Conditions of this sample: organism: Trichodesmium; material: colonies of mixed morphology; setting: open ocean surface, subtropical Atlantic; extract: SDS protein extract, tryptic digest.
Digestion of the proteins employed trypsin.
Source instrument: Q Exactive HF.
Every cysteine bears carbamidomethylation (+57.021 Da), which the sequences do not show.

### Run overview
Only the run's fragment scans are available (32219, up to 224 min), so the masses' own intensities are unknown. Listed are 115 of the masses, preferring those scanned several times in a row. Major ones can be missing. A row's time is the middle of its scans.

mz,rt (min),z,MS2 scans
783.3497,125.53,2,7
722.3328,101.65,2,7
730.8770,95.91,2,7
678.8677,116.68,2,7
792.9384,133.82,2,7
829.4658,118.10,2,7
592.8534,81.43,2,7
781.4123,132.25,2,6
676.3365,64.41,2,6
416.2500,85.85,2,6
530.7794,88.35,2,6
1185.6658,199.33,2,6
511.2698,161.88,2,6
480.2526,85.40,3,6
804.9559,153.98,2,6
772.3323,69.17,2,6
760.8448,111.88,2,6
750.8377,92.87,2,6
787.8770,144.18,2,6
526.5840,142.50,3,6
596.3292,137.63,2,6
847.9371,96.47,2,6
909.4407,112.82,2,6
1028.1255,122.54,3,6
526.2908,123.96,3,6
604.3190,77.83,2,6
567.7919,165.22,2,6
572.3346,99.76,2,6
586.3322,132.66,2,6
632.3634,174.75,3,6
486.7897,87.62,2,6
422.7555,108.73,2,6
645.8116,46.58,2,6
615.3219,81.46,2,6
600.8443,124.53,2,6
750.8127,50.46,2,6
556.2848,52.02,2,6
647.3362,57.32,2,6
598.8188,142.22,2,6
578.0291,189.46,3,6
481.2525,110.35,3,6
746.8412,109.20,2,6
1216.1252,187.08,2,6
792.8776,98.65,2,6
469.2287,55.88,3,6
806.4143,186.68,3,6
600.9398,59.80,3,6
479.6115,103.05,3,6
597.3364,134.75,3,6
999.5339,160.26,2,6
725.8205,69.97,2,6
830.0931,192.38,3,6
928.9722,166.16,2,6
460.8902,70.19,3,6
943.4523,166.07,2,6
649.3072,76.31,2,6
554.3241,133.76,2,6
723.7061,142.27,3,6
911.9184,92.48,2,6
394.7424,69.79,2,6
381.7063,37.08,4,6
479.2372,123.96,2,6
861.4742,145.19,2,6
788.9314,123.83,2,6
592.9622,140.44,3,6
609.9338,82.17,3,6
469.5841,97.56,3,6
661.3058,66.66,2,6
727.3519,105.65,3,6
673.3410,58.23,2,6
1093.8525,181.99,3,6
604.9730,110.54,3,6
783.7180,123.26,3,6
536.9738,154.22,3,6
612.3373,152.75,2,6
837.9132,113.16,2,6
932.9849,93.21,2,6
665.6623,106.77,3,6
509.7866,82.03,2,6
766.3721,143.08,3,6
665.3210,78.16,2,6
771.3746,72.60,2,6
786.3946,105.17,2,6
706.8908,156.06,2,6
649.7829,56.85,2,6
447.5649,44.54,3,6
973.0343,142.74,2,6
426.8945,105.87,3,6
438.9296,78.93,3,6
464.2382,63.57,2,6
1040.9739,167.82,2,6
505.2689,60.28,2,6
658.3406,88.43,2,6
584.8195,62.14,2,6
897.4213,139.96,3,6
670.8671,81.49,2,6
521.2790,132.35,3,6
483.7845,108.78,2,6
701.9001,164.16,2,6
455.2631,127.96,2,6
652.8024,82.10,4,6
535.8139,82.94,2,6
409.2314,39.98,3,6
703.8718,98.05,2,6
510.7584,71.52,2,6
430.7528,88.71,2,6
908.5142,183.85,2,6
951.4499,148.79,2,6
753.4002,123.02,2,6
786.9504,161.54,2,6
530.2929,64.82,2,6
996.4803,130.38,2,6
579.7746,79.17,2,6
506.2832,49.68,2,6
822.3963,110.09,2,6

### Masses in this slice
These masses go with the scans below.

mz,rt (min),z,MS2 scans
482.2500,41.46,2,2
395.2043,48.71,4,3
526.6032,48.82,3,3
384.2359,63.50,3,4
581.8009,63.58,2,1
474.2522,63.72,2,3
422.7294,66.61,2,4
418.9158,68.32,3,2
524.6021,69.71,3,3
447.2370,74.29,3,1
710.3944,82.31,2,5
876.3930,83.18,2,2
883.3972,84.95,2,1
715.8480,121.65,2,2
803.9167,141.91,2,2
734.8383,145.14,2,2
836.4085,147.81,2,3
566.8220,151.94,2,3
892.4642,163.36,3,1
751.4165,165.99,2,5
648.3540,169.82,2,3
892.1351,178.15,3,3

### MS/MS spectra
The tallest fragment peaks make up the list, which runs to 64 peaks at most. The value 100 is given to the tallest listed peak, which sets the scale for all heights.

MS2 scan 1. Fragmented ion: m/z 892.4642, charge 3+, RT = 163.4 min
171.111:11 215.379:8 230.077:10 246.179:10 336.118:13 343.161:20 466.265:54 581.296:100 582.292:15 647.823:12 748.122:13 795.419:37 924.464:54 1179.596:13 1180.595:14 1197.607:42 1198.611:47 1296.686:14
Explained peaks: 246.179 = y2 +VK, 466.265 = y4 +GY, 581.296 = y5 +N(+0.98), 795.419 = y7 +TI, 924.464 = y8 +E, 171.111 = b2 +AV, 1197.607 = b12, 1296.686 = b13 +V, 1179.596 = b12-H2O, 230.077 = ND internal, 336.118 = N(+0.98)GY internal, 343.161 = LND internal, 1180.595 = b12-H2O M+1, 1198.611 = b12 M+1
Putative IDs:
#1 AVILTHSETSTGVLNDLETIN(+0.98)GYVK: 0.90

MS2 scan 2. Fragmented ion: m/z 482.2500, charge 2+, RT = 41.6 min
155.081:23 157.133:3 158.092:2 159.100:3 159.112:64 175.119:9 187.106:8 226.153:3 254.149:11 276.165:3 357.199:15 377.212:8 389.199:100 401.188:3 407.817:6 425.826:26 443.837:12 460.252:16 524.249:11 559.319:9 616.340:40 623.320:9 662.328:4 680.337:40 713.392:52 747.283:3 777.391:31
Explained peaks: 175.119 = y1 +R, 276.165 = y2 +T, 377.212 = y3 +T, 524.249 = y4 +M(+15.99), 623.320 = y5 +V, 680.337 = y6 +G, 777.391 = y7 +P, 389.199 = y7²⁺, 187.106 = b2 +SV, 158.092 = y1-NH3, 460.252 = y4-CH4SO, 559.319 = y5-CH4SO, 616.340 = y6-CH4SO, 662.328 = y6-H2O, 713.392 = y7-CH4SO, 357.199 = y7-CH4SO²⁺, 159.112 = a2, 155.081 = PG internal, 254.149 = VPG internal
Putative IDs:
#1 SVPGVM(+15.99)TTR: 0.99

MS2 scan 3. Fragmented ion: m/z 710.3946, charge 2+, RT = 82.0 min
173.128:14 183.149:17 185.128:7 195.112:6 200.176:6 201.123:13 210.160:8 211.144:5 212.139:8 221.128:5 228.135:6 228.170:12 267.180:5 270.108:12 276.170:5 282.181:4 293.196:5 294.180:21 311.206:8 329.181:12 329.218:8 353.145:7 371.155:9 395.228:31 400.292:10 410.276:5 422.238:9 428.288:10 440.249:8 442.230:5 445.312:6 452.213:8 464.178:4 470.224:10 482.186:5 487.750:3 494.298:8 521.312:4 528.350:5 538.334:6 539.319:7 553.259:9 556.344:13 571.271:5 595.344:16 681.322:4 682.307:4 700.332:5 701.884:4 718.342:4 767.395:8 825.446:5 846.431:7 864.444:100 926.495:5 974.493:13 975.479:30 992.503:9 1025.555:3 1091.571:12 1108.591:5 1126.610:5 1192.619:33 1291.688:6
Explained peaks: 294.180 = y2 +FK, 395.228 = y3 +T, 494.298 = y4 +V, 595.344 = y5 +T, 767.395 = y7 +GD, 864.444 = y8 +P, 992.503 = y9 +Q, 1091.571 = y10 +V, 1192.619 = y11 +T, 1291.688 = y12 +V, 228.170 = b2 +KV, 329.218 = b3 +T, 428.288 = b4 +V, 556.344 = b5 +Q, 825.446 = b8 +PGD, 926.495 = b9 +T, 1025.555 = b10 +V, 1126.610 = b11 +T, 276.170 = y2-H2O, 846.431 = y8-H2O, 974.493 = y9-H2O, 975.479 = y9-NH3, 487.750 = y9-H2O²⁺, 210.160 = b2-H2O, 211.144 = b2-NH3, 311.206 = b3-H2O, 410.276 = b4-H2O, 538.334 = b5-H2O, 539.319 = b5-NH3, 1108.591 = b11-H2O, 200.176 = a2, 400.292 = a4, 528.350 = a5, 701.884 = precursor-NH3²⁺, 173.128 = VT-CO internal, 201.123 = VT internal, 228.135 = VQ internal, 270.108 = PGD internal, 329.181 = TVQ internal, 371.155 = PGDT internal, 470.224 = PGDTV internal, 571.271 = PGDTVT internal
Putative IDs:
#1 KVTVQPGDTVTFK: 0.99

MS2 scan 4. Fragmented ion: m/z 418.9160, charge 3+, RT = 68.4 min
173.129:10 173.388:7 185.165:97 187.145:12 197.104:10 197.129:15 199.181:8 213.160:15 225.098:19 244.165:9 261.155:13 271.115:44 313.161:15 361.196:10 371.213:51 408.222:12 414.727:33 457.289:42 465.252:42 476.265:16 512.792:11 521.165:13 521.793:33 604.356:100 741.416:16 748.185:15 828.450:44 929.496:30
Explained peaks: 244.165 = y2 +PK, 457.289 = y4 +GR, 604.356 = y5 +F, 741.416 = y6 +H, 371.213 = y6²⁺, 828.450 = y7 +S, 414.727 = y7²⁺, 929.496 = y8 +T, 465.252 = y8²⁺, 521.793 = y9²⁺ +L, 213.160 = b2 +VI, 512.792 = y9-H2O²⁺, 185.165 = a2, 197.104 = SH-CO internal, 225.098 = SH internal, 361.196 = FGR internal
Putative IDs:
#1 VILTSHFGRPK: 0.99

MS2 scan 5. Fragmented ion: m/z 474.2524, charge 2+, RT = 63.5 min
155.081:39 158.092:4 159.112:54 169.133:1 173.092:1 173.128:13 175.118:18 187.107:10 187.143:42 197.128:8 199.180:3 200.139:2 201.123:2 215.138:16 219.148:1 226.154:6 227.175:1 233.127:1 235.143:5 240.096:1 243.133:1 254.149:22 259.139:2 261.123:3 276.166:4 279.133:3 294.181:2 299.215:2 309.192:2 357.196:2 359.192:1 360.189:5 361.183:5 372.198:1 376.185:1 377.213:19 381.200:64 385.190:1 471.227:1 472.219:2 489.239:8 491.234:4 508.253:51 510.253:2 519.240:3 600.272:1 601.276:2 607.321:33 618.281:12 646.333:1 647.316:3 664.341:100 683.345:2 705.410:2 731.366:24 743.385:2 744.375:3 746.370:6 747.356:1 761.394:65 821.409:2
Against scan 2, the neutral mass is about 16.00 Da lighter. The peaks in common include scan 2's b2, y1, y2 and y3. Shifted by that mass, divided by the ion's charge: that scan's y4 to 508.253, y5 to 607.321, y6 to 664.341, y7 to 761.394, y7²⁺ to 381.200.
Explained peaks: 175.118 = y1 +R, 276.166 = y2 +T, 377.213 = y3 +T, 508.253 = y4 +M, 607.321 = y5 +V, 664.341 = y6 +G, 761.394 = y7 +P, 381.200 = y7²⁺, 187.107 = b2 +SV, 158.092 = y1-NH3, 259.139 = y2-NH3, 360.189 = y3-NH3, 646.333 = y6-H2O, 647.316 = y6-NH3, 743.385 = y7-H2O, 744.375 = y7-NH3, 372.198 = y7-H2O²⁺, 159.112 = a2, 155.081 = PG internal, 169.133 = VP-CO internal, 197.128 = VP internal, 254.149 = VPG internal, 385.190 = PGVM internal
Putative IDs:
#1 SVPGVMTTR: 0.99

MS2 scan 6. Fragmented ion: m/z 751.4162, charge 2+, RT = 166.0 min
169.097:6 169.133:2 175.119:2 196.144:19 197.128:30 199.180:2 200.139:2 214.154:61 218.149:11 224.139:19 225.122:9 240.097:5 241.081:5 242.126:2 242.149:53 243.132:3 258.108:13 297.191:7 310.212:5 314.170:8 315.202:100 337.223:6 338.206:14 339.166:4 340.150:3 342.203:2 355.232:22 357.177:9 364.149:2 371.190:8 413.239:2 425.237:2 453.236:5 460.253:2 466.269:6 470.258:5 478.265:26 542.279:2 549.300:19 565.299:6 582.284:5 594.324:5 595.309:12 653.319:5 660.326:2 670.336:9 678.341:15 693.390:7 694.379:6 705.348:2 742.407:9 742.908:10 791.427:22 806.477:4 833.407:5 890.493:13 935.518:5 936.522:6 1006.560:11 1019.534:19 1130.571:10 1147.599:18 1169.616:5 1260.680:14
Explained peaks: no ion series assigned
Putative IDs: no confident match

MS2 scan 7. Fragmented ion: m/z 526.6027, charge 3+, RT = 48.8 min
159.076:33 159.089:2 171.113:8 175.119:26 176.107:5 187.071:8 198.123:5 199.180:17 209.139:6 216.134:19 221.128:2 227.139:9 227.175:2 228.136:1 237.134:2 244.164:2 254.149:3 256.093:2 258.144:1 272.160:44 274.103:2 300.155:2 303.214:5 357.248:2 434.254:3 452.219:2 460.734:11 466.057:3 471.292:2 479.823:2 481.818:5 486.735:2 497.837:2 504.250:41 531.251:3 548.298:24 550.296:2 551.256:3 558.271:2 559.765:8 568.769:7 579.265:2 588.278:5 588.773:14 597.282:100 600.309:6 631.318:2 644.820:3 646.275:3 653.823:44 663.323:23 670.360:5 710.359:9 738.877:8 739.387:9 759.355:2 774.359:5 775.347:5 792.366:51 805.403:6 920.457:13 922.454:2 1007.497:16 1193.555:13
Explained peaks: 175.119 = y1 +R, 303.214 = y2 +K, 434.254 = y3 +M, 548.298 = y4 +N, 663.323 = y5 +D, 792.366 = y6 +E, 920.457 = y7 +K, 460.734 = y7²⁺, 1007.497 = y8 +S, 504.250 = y8²⁺, 568.769 = y9²⁺ +E, 1193.555 = y10 +G, 597.282 = y10²⁺, 653.823 = y11²⁺ +I, 710.359 = y12²⁺ +L, 738.877 = y13²⁺ +G, 159.076 = b2 +TG, 272.160 = b3 +L, 774.359 = y6-H2O, 775.347 = y6-NH3, 452.219 = y7-NH3²⁺, 559.765 = y9-H2O²⁺, 588.278 = y10-H2O²⁺, 588.773 = y10-NH3²⁺, 644.820 = y11-H2O²⁺, 254.149 = b3-H2O, 244.164 = a3, 171.113 = GL internal, 187.071 = GE internal, 198.123 = SK-H2O internal, 199.180 = LI-CO internal, 216.134 = SK internal, 227.175 = LI internal, 256.093 = GES-H2O internal, 258.144 = KE internal, 274.103 = GES internal, 300.155 = IGE internal
Putative IDs:
#1 TGLIGESKEDNMKR: 0.99

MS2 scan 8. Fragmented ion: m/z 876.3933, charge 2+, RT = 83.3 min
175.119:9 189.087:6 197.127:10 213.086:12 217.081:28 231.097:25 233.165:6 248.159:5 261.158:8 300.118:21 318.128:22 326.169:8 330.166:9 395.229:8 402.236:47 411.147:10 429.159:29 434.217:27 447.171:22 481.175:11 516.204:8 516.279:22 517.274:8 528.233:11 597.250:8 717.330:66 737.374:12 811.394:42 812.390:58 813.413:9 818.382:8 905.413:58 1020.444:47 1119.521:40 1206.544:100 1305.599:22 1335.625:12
Explained peaks: 175.119 = y1 +R, 434.217 = y3 +CV, 717.330 = y6 +PAD, 818.382 = y7 +T, 905.413 = y8 +S, 1020.444 = y9 +D, 1119.521 = y10 +V, 1206.544 = y11 +S, 1305.599 = y12 +V, 217.081 = b2 +SE, 318.128 = b3 +T, 447.171 = b4 +E, 300.118 = b3-H2O, 429.159 = b4-H2O, 528.233 = b5-H2O, 189.087 = a2, 213.086 = ET-H2O internal, 231.097 = ET internal, 330.166 = TEV internal
Putative IDs:
#1 SETEVSVDSTPADCVR: 0.99

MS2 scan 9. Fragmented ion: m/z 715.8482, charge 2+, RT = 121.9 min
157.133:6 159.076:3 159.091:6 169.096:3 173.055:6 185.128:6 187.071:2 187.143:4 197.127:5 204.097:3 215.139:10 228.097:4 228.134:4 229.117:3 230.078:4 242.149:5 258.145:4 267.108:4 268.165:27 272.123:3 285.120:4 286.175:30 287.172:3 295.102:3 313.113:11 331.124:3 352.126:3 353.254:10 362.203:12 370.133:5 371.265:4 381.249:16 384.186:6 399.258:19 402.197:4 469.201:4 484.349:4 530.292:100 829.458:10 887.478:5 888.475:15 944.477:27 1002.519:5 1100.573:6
Explained peaks: 362.203 = y3 +SQK, 530.292 = y5 +PA, 829.458 = y7 +LW, 944.477 = y8 +D, 1100.573 = y10 +GV, 173.055 = b2 +GD, 230.078 = b3 +G, 331.124 = b4 +T, 258.145 = y2-NH3, 313.113 = b4-H2O, 370.133 = b5-H2O, 469.201 = b6-H2O, 159.076 = GT internal, 169.096 = PA internal, 229.117 = DL internal, 272.123 = GVD internal, 384.186 = PASQ internal, 159.091 = immonium W
Putative IDs:
#1 GDGTGVDLWPASQK: 0.99

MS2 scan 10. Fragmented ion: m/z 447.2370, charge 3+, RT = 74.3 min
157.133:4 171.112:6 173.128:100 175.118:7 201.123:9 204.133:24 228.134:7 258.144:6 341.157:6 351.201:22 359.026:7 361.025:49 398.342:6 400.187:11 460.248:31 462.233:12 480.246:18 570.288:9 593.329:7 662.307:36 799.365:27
Explained peaks: 175.118 = y1 +R, 460.248 = y4 +SPT, 662.307 = y6 +SD, 799.365 = y7 +H, 400.187 = y7²⁺, 570.288 = y11²⁺, 201.123 = b2 +SI, 258.144 = b3 +G, 173.128 = a2, 171.112 = IG internal, 228.134 = GLG internal
Putative IDs:
#1 SIGLGIHSDSPTR: 0.99

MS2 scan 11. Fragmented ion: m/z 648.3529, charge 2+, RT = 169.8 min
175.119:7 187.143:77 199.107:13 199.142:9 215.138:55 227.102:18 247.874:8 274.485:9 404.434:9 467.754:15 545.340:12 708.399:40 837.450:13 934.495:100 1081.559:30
Explained peaks: 175.119 = y1 +R, 545.340 = y5, 708.399 = y6 +Y, 837.450 = y7 +E, 934.495 = y8 +P, 467.754 = y8²⁺, 1081.559 = y9 +F, 215.138 = b2 +TL, 187.143 = a2, 199.107 = PE-CO internal, 227.102 = PE internal
Putative IDs:
#1 TLFPEYSGLLR: 0.99

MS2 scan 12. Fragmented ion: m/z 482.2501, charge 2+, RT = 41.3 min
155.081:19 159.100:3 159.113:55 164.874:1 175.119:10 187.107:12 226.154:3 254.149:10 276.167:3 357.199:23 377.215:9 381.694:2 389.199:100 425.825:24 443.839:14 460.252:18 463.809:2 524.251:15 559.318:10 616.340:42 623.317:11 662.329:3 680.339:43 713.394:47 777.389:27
Same precursor as scan 2 and at about the same time. The peaks in common include that scan's y1, y2, y3, y4, y5, y6, y7 and y7²⁺.
Explained peaks: 175.119 = y1 +R, 276.167 = y2 +T, 377.215 = y3 +T, 524.251 = y4 +M(+15.99), 623.317 = y5 +V, 680.339 = y6 +G, 777.389 = y7 +P, 389.199 = y7²⁺, 187.107 = b2 +SV, 460.252 = y4-CH4SO, 559.318 = y5-CH4SO, 616.340 = y6-CH4SO, 662.329 = y6-H2O, 713.394 = y7-CH4SO, 357.199 = y7-CH4SO²⁺, 159.113 = a2, 155.081 = PG internal, 254.149 = VPG internal
Putative IDs:
#1 SVPGVM(+15.99)TTR: 0.99

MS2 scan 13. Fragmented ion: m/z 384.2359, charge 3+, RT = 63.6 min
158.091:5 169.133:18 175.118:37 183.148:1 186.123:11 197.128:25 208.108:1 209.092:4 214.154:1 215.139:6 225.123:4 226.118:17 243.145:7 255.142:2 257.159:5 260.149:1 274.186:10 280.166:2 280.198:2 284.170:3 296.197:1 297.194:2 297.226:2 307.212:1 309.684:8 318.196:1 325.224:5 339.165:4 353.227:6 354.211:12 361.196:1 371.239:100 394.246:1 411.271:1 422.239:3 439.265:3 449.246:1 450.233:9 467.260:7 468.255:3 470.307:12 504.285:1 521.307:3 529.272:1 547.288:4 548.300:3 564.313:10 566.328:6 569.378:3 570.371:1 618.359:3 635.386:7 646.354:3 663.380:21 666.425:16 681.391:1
Explained peaks: 175.118 = y1 +R, 274.186 = y2 +V, 371.239 = y3 +P, 186.123 = y3²⁺, 470.307 = y4 +V, 569.378 = y5 +V, 666.425 = y6 +P, 681.391 = b6, 158.091 = y1-NH3, 257.159 = y2-NH3, 353.227 = y3-H2O, 354.211 = y3-NH3, 225.123 = b2-H2O, 339.165 = b3-H2O, 467.260 = b4-H2O, 564.313 = b5-H2O, 663.380 = b6-H2O, 215.139 = a2, 169.133 = PV-CO internal, 197.128 = PV internal, 243.145 = NK internal, 296.197 = PVV internal, 325.224 = KPV internal, 439.265 = NKPV internal
Putative IDs:
#1 ELNKPVVPVR: 0.50
#2 EINKPVVPVR: 0.50
The I/L forms fit the peaks equally well.

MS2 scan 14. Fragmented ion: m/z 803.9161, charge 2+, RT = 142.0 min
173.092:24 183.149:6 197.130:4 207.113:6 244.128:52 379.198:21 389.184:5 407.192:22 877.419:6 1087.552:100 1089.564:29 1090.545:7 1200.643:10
Explained peaks: 877.419 = y7, 1087.552 = y9 +PI, 1200.643 = y10 +I, 173.092 = b2 +TA, 244.128 = b3 +A, 407.192 = b4 +Y, 389.184 = b4-H2O, 379.198 = a4
Putative IDs:
#1 TAAYIPIQEMSINR: 0.90

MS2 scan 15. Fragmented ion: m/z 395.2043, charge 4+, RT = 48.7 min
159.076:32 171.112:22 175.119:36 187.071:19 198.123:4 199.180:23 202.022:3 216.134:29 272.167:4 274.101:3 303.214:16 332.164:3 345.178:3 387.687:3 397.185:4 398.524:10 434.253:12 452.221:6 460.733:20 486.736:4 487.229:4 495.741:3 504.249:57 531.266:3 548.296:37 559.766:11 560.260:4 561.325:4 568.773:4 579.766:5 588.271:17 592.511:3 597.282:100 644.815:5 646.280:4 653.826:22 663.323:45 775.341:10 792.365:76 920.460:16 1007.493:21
Same neutral mass as scan 7, at another charge and at about the same time. The peaks in common include scan 7's y6, y7, y7²⁺, y8, y8²⁺, y9²⁺, y10²⁺ and y11²⁺.
Explained peaks: 175.119 = y1 +R, 303.214 = y2 +K, 434.253 = y3 +M, 548.296 = y4 +N, 663.323 = y5 +D, 332.164 = y5²⁺, 792.365 = y6 +E, 920.460 = y7 +K, 460.733 = y7²⁺, 1007.493 = y8 +S, 504.249 = y8²⁺, 568.773 = y9²⁺ +E, 597.282 = y10²⁺ +G, 398.524 = y10³⁺, 653.826 = y11²⁺ +I, 159.076 = b2 +TG, 531.266 = y4-NH3, 775.341 = y6-NH3, 452.221 = y7-NH3²⁺, 495.741 = y8-NH3²⁺, 559.766 = y9-H2O²⁺, 560.260 = y9-NH3²⁺, 588.271 = y10-H2O²⁺, 644.815 = y11-H2O²⁺, 171.112 = GL internal, 187.071 = GE internal, 198.123 = SK-H2O internal, 216.134 = SK internal, 274.101 = GES internal, 345.178 = ESK internal
Putative IDs:
#1 TGLIGESKEDNMKR: 0.99

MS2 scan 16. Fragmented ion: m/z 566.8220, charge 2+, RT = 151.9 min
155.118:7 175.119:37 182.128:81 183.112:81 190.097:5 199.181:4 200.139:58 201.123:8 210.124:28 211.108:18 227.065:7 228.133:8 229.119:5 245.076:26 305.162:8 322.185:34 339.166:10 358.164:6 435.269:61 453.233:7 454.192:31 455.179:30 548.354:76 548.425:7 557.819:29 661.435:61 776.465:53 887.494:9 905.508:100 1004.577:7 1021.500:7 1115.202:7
Explained peaks: 175.119 = y1 +R, 322.185 = y2 +F, 435.269 = y3 +I, 548.354 = y4 +I, 661.435 = y5 +I, 776.465 = y6 +D, 905.508 = y7 +E, 1004.577 = y8 +V, 228.133 = b2 +QV, 305.162 = y2-NH3, 887.494 = y7-H2O, 210.124 = b2-H2O, 211.108 = b2-NH3, 339.166 = b3-H2O, 454.192 = b4-H2O, 455.179 = b4-NH3, 200.139 = a2, 557.819 = precursor-H2O²⁺, 201.123 = VE-CO internal, 227.065 = ED-H2O internal, 229.119 = VE internal, 245.076 = ED internal
Putative IDs:
#1 QVEDIIIFR: 0.99

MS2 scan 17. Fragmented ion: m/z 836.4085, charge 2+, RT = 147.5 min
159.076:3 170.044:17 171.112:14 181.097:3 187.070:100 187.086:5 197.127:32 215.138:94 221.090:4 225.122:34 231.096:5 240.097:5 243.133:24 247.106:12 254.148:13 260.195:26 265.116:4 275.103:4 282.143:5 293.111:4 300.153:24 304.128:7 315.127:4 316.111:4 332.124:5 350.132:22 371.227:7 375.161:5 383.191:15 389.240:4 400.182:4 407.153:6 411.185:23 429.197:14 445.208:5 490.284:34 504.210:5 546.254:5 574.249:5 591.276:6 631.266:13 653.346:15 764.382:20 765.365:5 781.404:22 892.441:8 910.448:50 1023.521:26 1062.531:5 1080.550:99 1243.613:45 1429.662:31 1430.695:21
Explained peaks: 260.195 = y2 +IK, 389.240 = y3 +E, 490.284 = y4 +T, 653.346 = y5 +Y, 781.404 = y6 +Q, 910.448 = y7 +Q(+0.98), 1023.521 = y8 +L, 1080.550 = y9 +G, 1243.613 = y10 +Y, 243.133 = b2 +EL, 300.153 = b3 +G, 429.197 = b4 +E, 371.227 = y3-H2O, 764.382 = y6-NH3, 892.441 = y7-H2O, 1062.531 = y9-H2O, 225.122 = b2-H2O, 282.143 = b3-H2O, 411.185 = b4-H2O, 574.249 = b5-H2O, 631.266 = b6-H2O, 215.138 = a2, 159.076 = GE-CO internal, 171.112 = LG internal, 187.070 = GE internal, 221.090 = YG internal, 231.096 = TE internal, 247.106 = YT-H2O internal, 265.116 = YT internal, 275.103 = EY-H2O internal, 293.111 = EY internal, 332.124 = GEY-H2O internal, 350.132 = GEY internal, 407.153 = GEYG internal
Putative IDs:
#1 ELGEYGLQ(+0.98)QYTEIK: 0.98

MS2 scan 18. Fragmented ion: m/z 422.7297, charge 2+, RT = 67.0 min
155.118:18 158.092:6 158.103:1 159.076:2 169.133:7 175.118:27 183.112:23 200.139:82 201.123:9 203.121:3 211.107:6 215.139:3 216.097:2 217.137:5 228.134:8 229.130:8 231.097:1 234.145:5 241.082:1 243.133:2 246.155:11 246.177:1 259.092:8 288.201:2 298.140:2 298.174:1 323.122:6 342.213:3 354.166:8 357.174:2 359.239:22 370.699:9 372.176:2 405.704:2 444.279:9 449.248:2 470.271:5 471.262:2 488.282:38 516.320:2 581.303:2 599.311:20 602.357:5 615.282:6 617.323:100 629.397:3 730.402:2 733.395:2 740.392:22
Explained peaks: 175.118 = y1 +R, 246.155 = y2 +A, 359.239 = y3 +L, 488.282 = y4 +E, 617.323 = y5 +E, 730.402 = y6 +I, 228.134 = b2 +NI, 357.174 = b3 +E, 158.092 = y1-NH3, 229.130 = y2-NH3, 342.213 = y3-NH3, 470.271 = y4-H2O, 211.107 = b2-NH3, 200.139 = a2, 215.139 = IE-CO internal, 231.097 = EE-CO internal, 241.082 = EE-H2O internal, 243.133 = IE internal, 259.092 = EE internal, 354.166 = IEE-H2O internal, 372.176 = IEE internal
Putative IDs:
#1 NIEELAR: 0.95

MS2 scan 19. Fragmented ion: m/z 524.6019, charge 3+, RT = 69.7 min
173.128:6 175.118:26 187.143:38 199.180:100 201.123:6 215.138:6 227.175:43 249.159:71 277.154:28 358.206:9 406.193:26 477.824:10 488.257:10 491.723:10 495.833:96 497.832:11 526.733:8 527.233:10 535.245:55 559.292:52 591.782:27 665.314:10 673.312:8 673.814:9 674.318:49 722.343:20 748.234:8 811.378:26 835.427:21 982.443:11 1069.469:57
Explained peaks: 175.118 = y1 +R, 488.257 = y4 +NAQ, 559.292 = y5 +A, 674.318 = y6 +D, 811.378 = y7 +H, 406.193 = y7²⁺, 982.443 = y9 +GN, 491.723 = y9²⁺, 1069.469 = y10 +S, 535.245 = y10²⁺, 591.782 = y11²⁺ +I, 673.312 = y12²⁺ +Y, 227.175 = b2 +IL, 526.733 = y10-NH3²⁺, 199.180 = a2, 173.128 = IS-CO internal, 201.123 = IS internal, 249.159 = LY-CO internal, 277.154 = LY internal, 527.233 = y10-NH3²⁺ M+1, 673.814 = y12²⁺ M+1
Putative IDs:
#1 ILYISGNHDANAQR: 0.99

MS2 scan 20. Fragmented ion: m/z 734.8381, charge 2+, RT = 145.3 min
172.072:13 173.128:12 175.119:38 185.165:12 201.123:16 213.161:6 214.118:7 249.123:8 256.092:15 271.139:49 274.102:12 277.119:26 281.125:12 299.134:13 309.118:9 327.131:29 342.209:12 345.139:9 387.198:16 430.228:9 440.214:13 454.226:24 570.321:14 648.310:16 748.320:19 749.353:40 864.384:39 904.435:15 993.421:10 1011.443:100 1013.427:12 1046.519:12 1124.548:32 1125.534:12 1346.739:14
Explained peaks: 175.119 = y1 +R, 387.198 = y3 +PD, 648.310 = y5 +FN, 749.353 = y6 +T, 864.384 = y7 +D, 1011.443 = y8 +F, 1124.548 = y9 +I, 274.102 = b3 +EGS, 345.139 = b4 +A, 256.092 = b3-H2O, 327.131 = b4-H2O, 440.214 = b5-H2O, 249.123 = TF internal
Putative IDs:
#1 EGSAIFDTFNPDR: 0.99

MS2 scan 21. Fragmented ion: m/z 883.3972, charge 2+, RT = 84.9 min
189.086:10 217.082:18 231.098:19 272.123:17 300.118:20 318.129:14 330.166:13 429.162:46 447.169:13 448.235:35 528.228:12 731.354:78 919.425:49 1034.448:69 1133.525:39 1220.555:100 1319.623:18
Against scan 8, this peptide measures about 14.01 Da heavier. Recurring here: that scan's b2, b3 and b4. Shifted by that mass: that scan's y3 to 448.235, y6 to 731.354, y8 to 919.425, y9 to 1034.448, y10 to 1133.525.
Explained peaks: 448.235 = y3 +CVR(+14.02), 731.354 = y6 +PAD, 919.425 = y8 +ST, 1034.448 = y9 +D, 1133.525 = y10 +V, 1220.555 = y11 +S, 1319.623 = y12 +V, 217.082 = b2 +SE, 318.129 = b3 +T, 447.169 = b4 +E, 300.118 = b3-H2O, 429.162 = b4-H2O, 528.228 = b5-H2O, 189.086 = a2, 231.098 = ET internal, 330.166 = TEV internal
Putative IDs:
#1 SETEVSVDSTPADCVR(+14.02): 0.55
#2 SETEVSVDSTPAD(+14.02)CVR: 0.35
Same sequence; the site is what is uncertain.

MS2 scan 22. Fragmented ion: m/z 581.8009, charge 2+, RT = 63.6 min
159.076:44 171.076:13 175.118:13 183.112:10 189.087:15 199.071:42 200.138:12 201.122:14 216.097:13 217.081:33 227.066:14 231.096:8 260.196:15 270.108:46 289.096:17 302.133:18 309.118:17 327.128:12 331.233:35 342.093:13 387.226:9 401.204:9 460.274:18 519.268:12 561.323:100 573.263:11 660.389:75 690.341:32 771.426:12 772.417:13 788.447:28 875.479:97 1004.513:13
Explained peaks: 260.196 = y2 +IK, 331.233 = y3 +A, 460.274 = y4 +E, 561.323 = y5 +T, 660.389 = y6 +V, 788.447 = y7 +Q, 875.479 = y8 +S, 1004.513 = y9 +E, 159.076 = b2 +AS, 771.426 = y7-NH3, 270.108 = b3-H2O, 183.112 = VT-H2O internal, 189.087 = SE-CO internal, 199.071 = SE-H2O internal, 201.122 = VT internal, 216.097 = SQ internal, 217.081 = SE internal, 231.096 = TE internal, 302.133 = TEA internal, 401.204 = VTEA internal
Putative IDs:
#1 ASESQVTEAIK: 0.99

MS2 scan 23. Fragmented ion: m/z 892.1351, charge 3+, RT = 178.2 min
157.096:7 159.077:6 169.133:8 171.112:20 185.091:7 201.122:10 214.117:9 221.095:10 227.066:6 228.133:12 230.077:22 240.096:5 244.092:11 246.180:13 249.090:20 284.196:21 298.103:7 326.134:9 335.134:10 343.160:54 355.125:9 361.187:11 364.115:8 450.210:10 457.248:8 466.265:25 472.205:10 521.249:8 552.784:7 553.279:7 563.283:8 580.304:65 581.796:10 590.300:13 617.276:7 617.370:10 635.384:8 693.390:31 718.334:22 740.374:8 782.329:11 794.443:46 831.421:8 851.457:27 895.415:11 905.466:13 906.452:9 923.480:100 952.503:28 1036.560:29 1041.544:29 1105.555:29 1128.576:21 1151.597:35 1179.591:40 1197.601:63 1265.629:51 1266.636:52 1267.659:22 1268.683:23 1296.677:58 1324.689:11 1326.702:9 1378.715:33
Against scan 1, the neutral mass is about 0.99 Da lighter. The peaks in common include scan 1's b2, b12, b13, y2 and y4. Shifted by that mass: scan 1's y5 to 580.304, y7 to 794.443, y8 to 923.480.
Explained peaks: 246.180 = y2 +VK, 466.265 = y4 +GY, 580.304 = y5 +N, 693.390 = y6 +I, 794.443 = y7 +T, 923.480 = y8 +E, 1036.560 = y9 +L, 1151.597 = y10 +D, 1265.629 = y11 +N, 1378.715 = y12 +L, 171.112 = b2 +AV, 284.196 = b3 +I, 635.384 = b6 +LTH, 851.457 = b8 +SE, 952.503 = b9 +T, 1197.601 = b12 +STG, 1296.677 = b13 +V, 563.283 = y5-NH3, 905.466 = y8-H2O, 906.452 = y8-NH3, 617.370 = b6-H2O, 1179.591 = b12-H2O, 590.300 = b12-H2O²⁺, 1268.683 = a13, 157.096 = GV internal, 159.077 = TG internal, 228.133 = LN internal, 230.077 = ND internal, 335.134 = NGY internal, 343.160 = LND internal, 472.205 = NDLE internal, 1266.636 = y11 M+1
Putative IDs:
#1 AVILTHSETSTGVLNDLETINGYVK: 0.99

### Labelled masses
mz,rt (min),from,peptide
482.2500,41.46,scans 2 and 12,SVPGVM(+15.99)TTR
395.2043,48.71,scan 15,TGLIGESKEDNMKR
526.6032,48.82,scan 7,TGLIGESKEDNMKR
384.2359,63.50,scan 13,ELNKPVVPVR (I or L uncertain)
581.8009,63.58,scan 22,ASESQVTEAIK
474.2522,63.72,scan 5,SVPGVMTTR
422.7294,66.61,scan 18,NIEELAR
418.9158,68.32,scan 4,VILTSHFGRPK
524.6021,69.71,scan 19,ILYISGNHDANAQR
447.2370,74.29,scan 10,SIGLGIHSDSPTR
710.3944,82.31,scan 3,KVTVQPGDTVTFK
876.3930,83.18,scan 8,SETEVSVDSTPADCVR
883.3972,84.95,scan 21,SETEVSVDSTPADCVR(+14.02) (site uncertain)
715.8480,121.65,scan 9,GDGTGVDLWPASQK
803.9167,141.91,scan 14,TAAYIPIQEMSINR
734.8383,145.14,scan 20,EGSAIFDTFNPDR
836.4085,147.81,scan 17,ELGEYGLQ(+0.98)QYTEIK
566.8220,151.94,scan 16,QVEDIIIFR
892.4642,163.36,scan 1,AVILTHSETSTGVLNDLETIN(+0.98)GYVK
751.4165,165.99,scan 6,unknown
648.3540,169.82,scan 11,TLFPEYSGLLR
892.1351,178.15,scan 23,AVILTHSETSTGVLNDLETINGYVK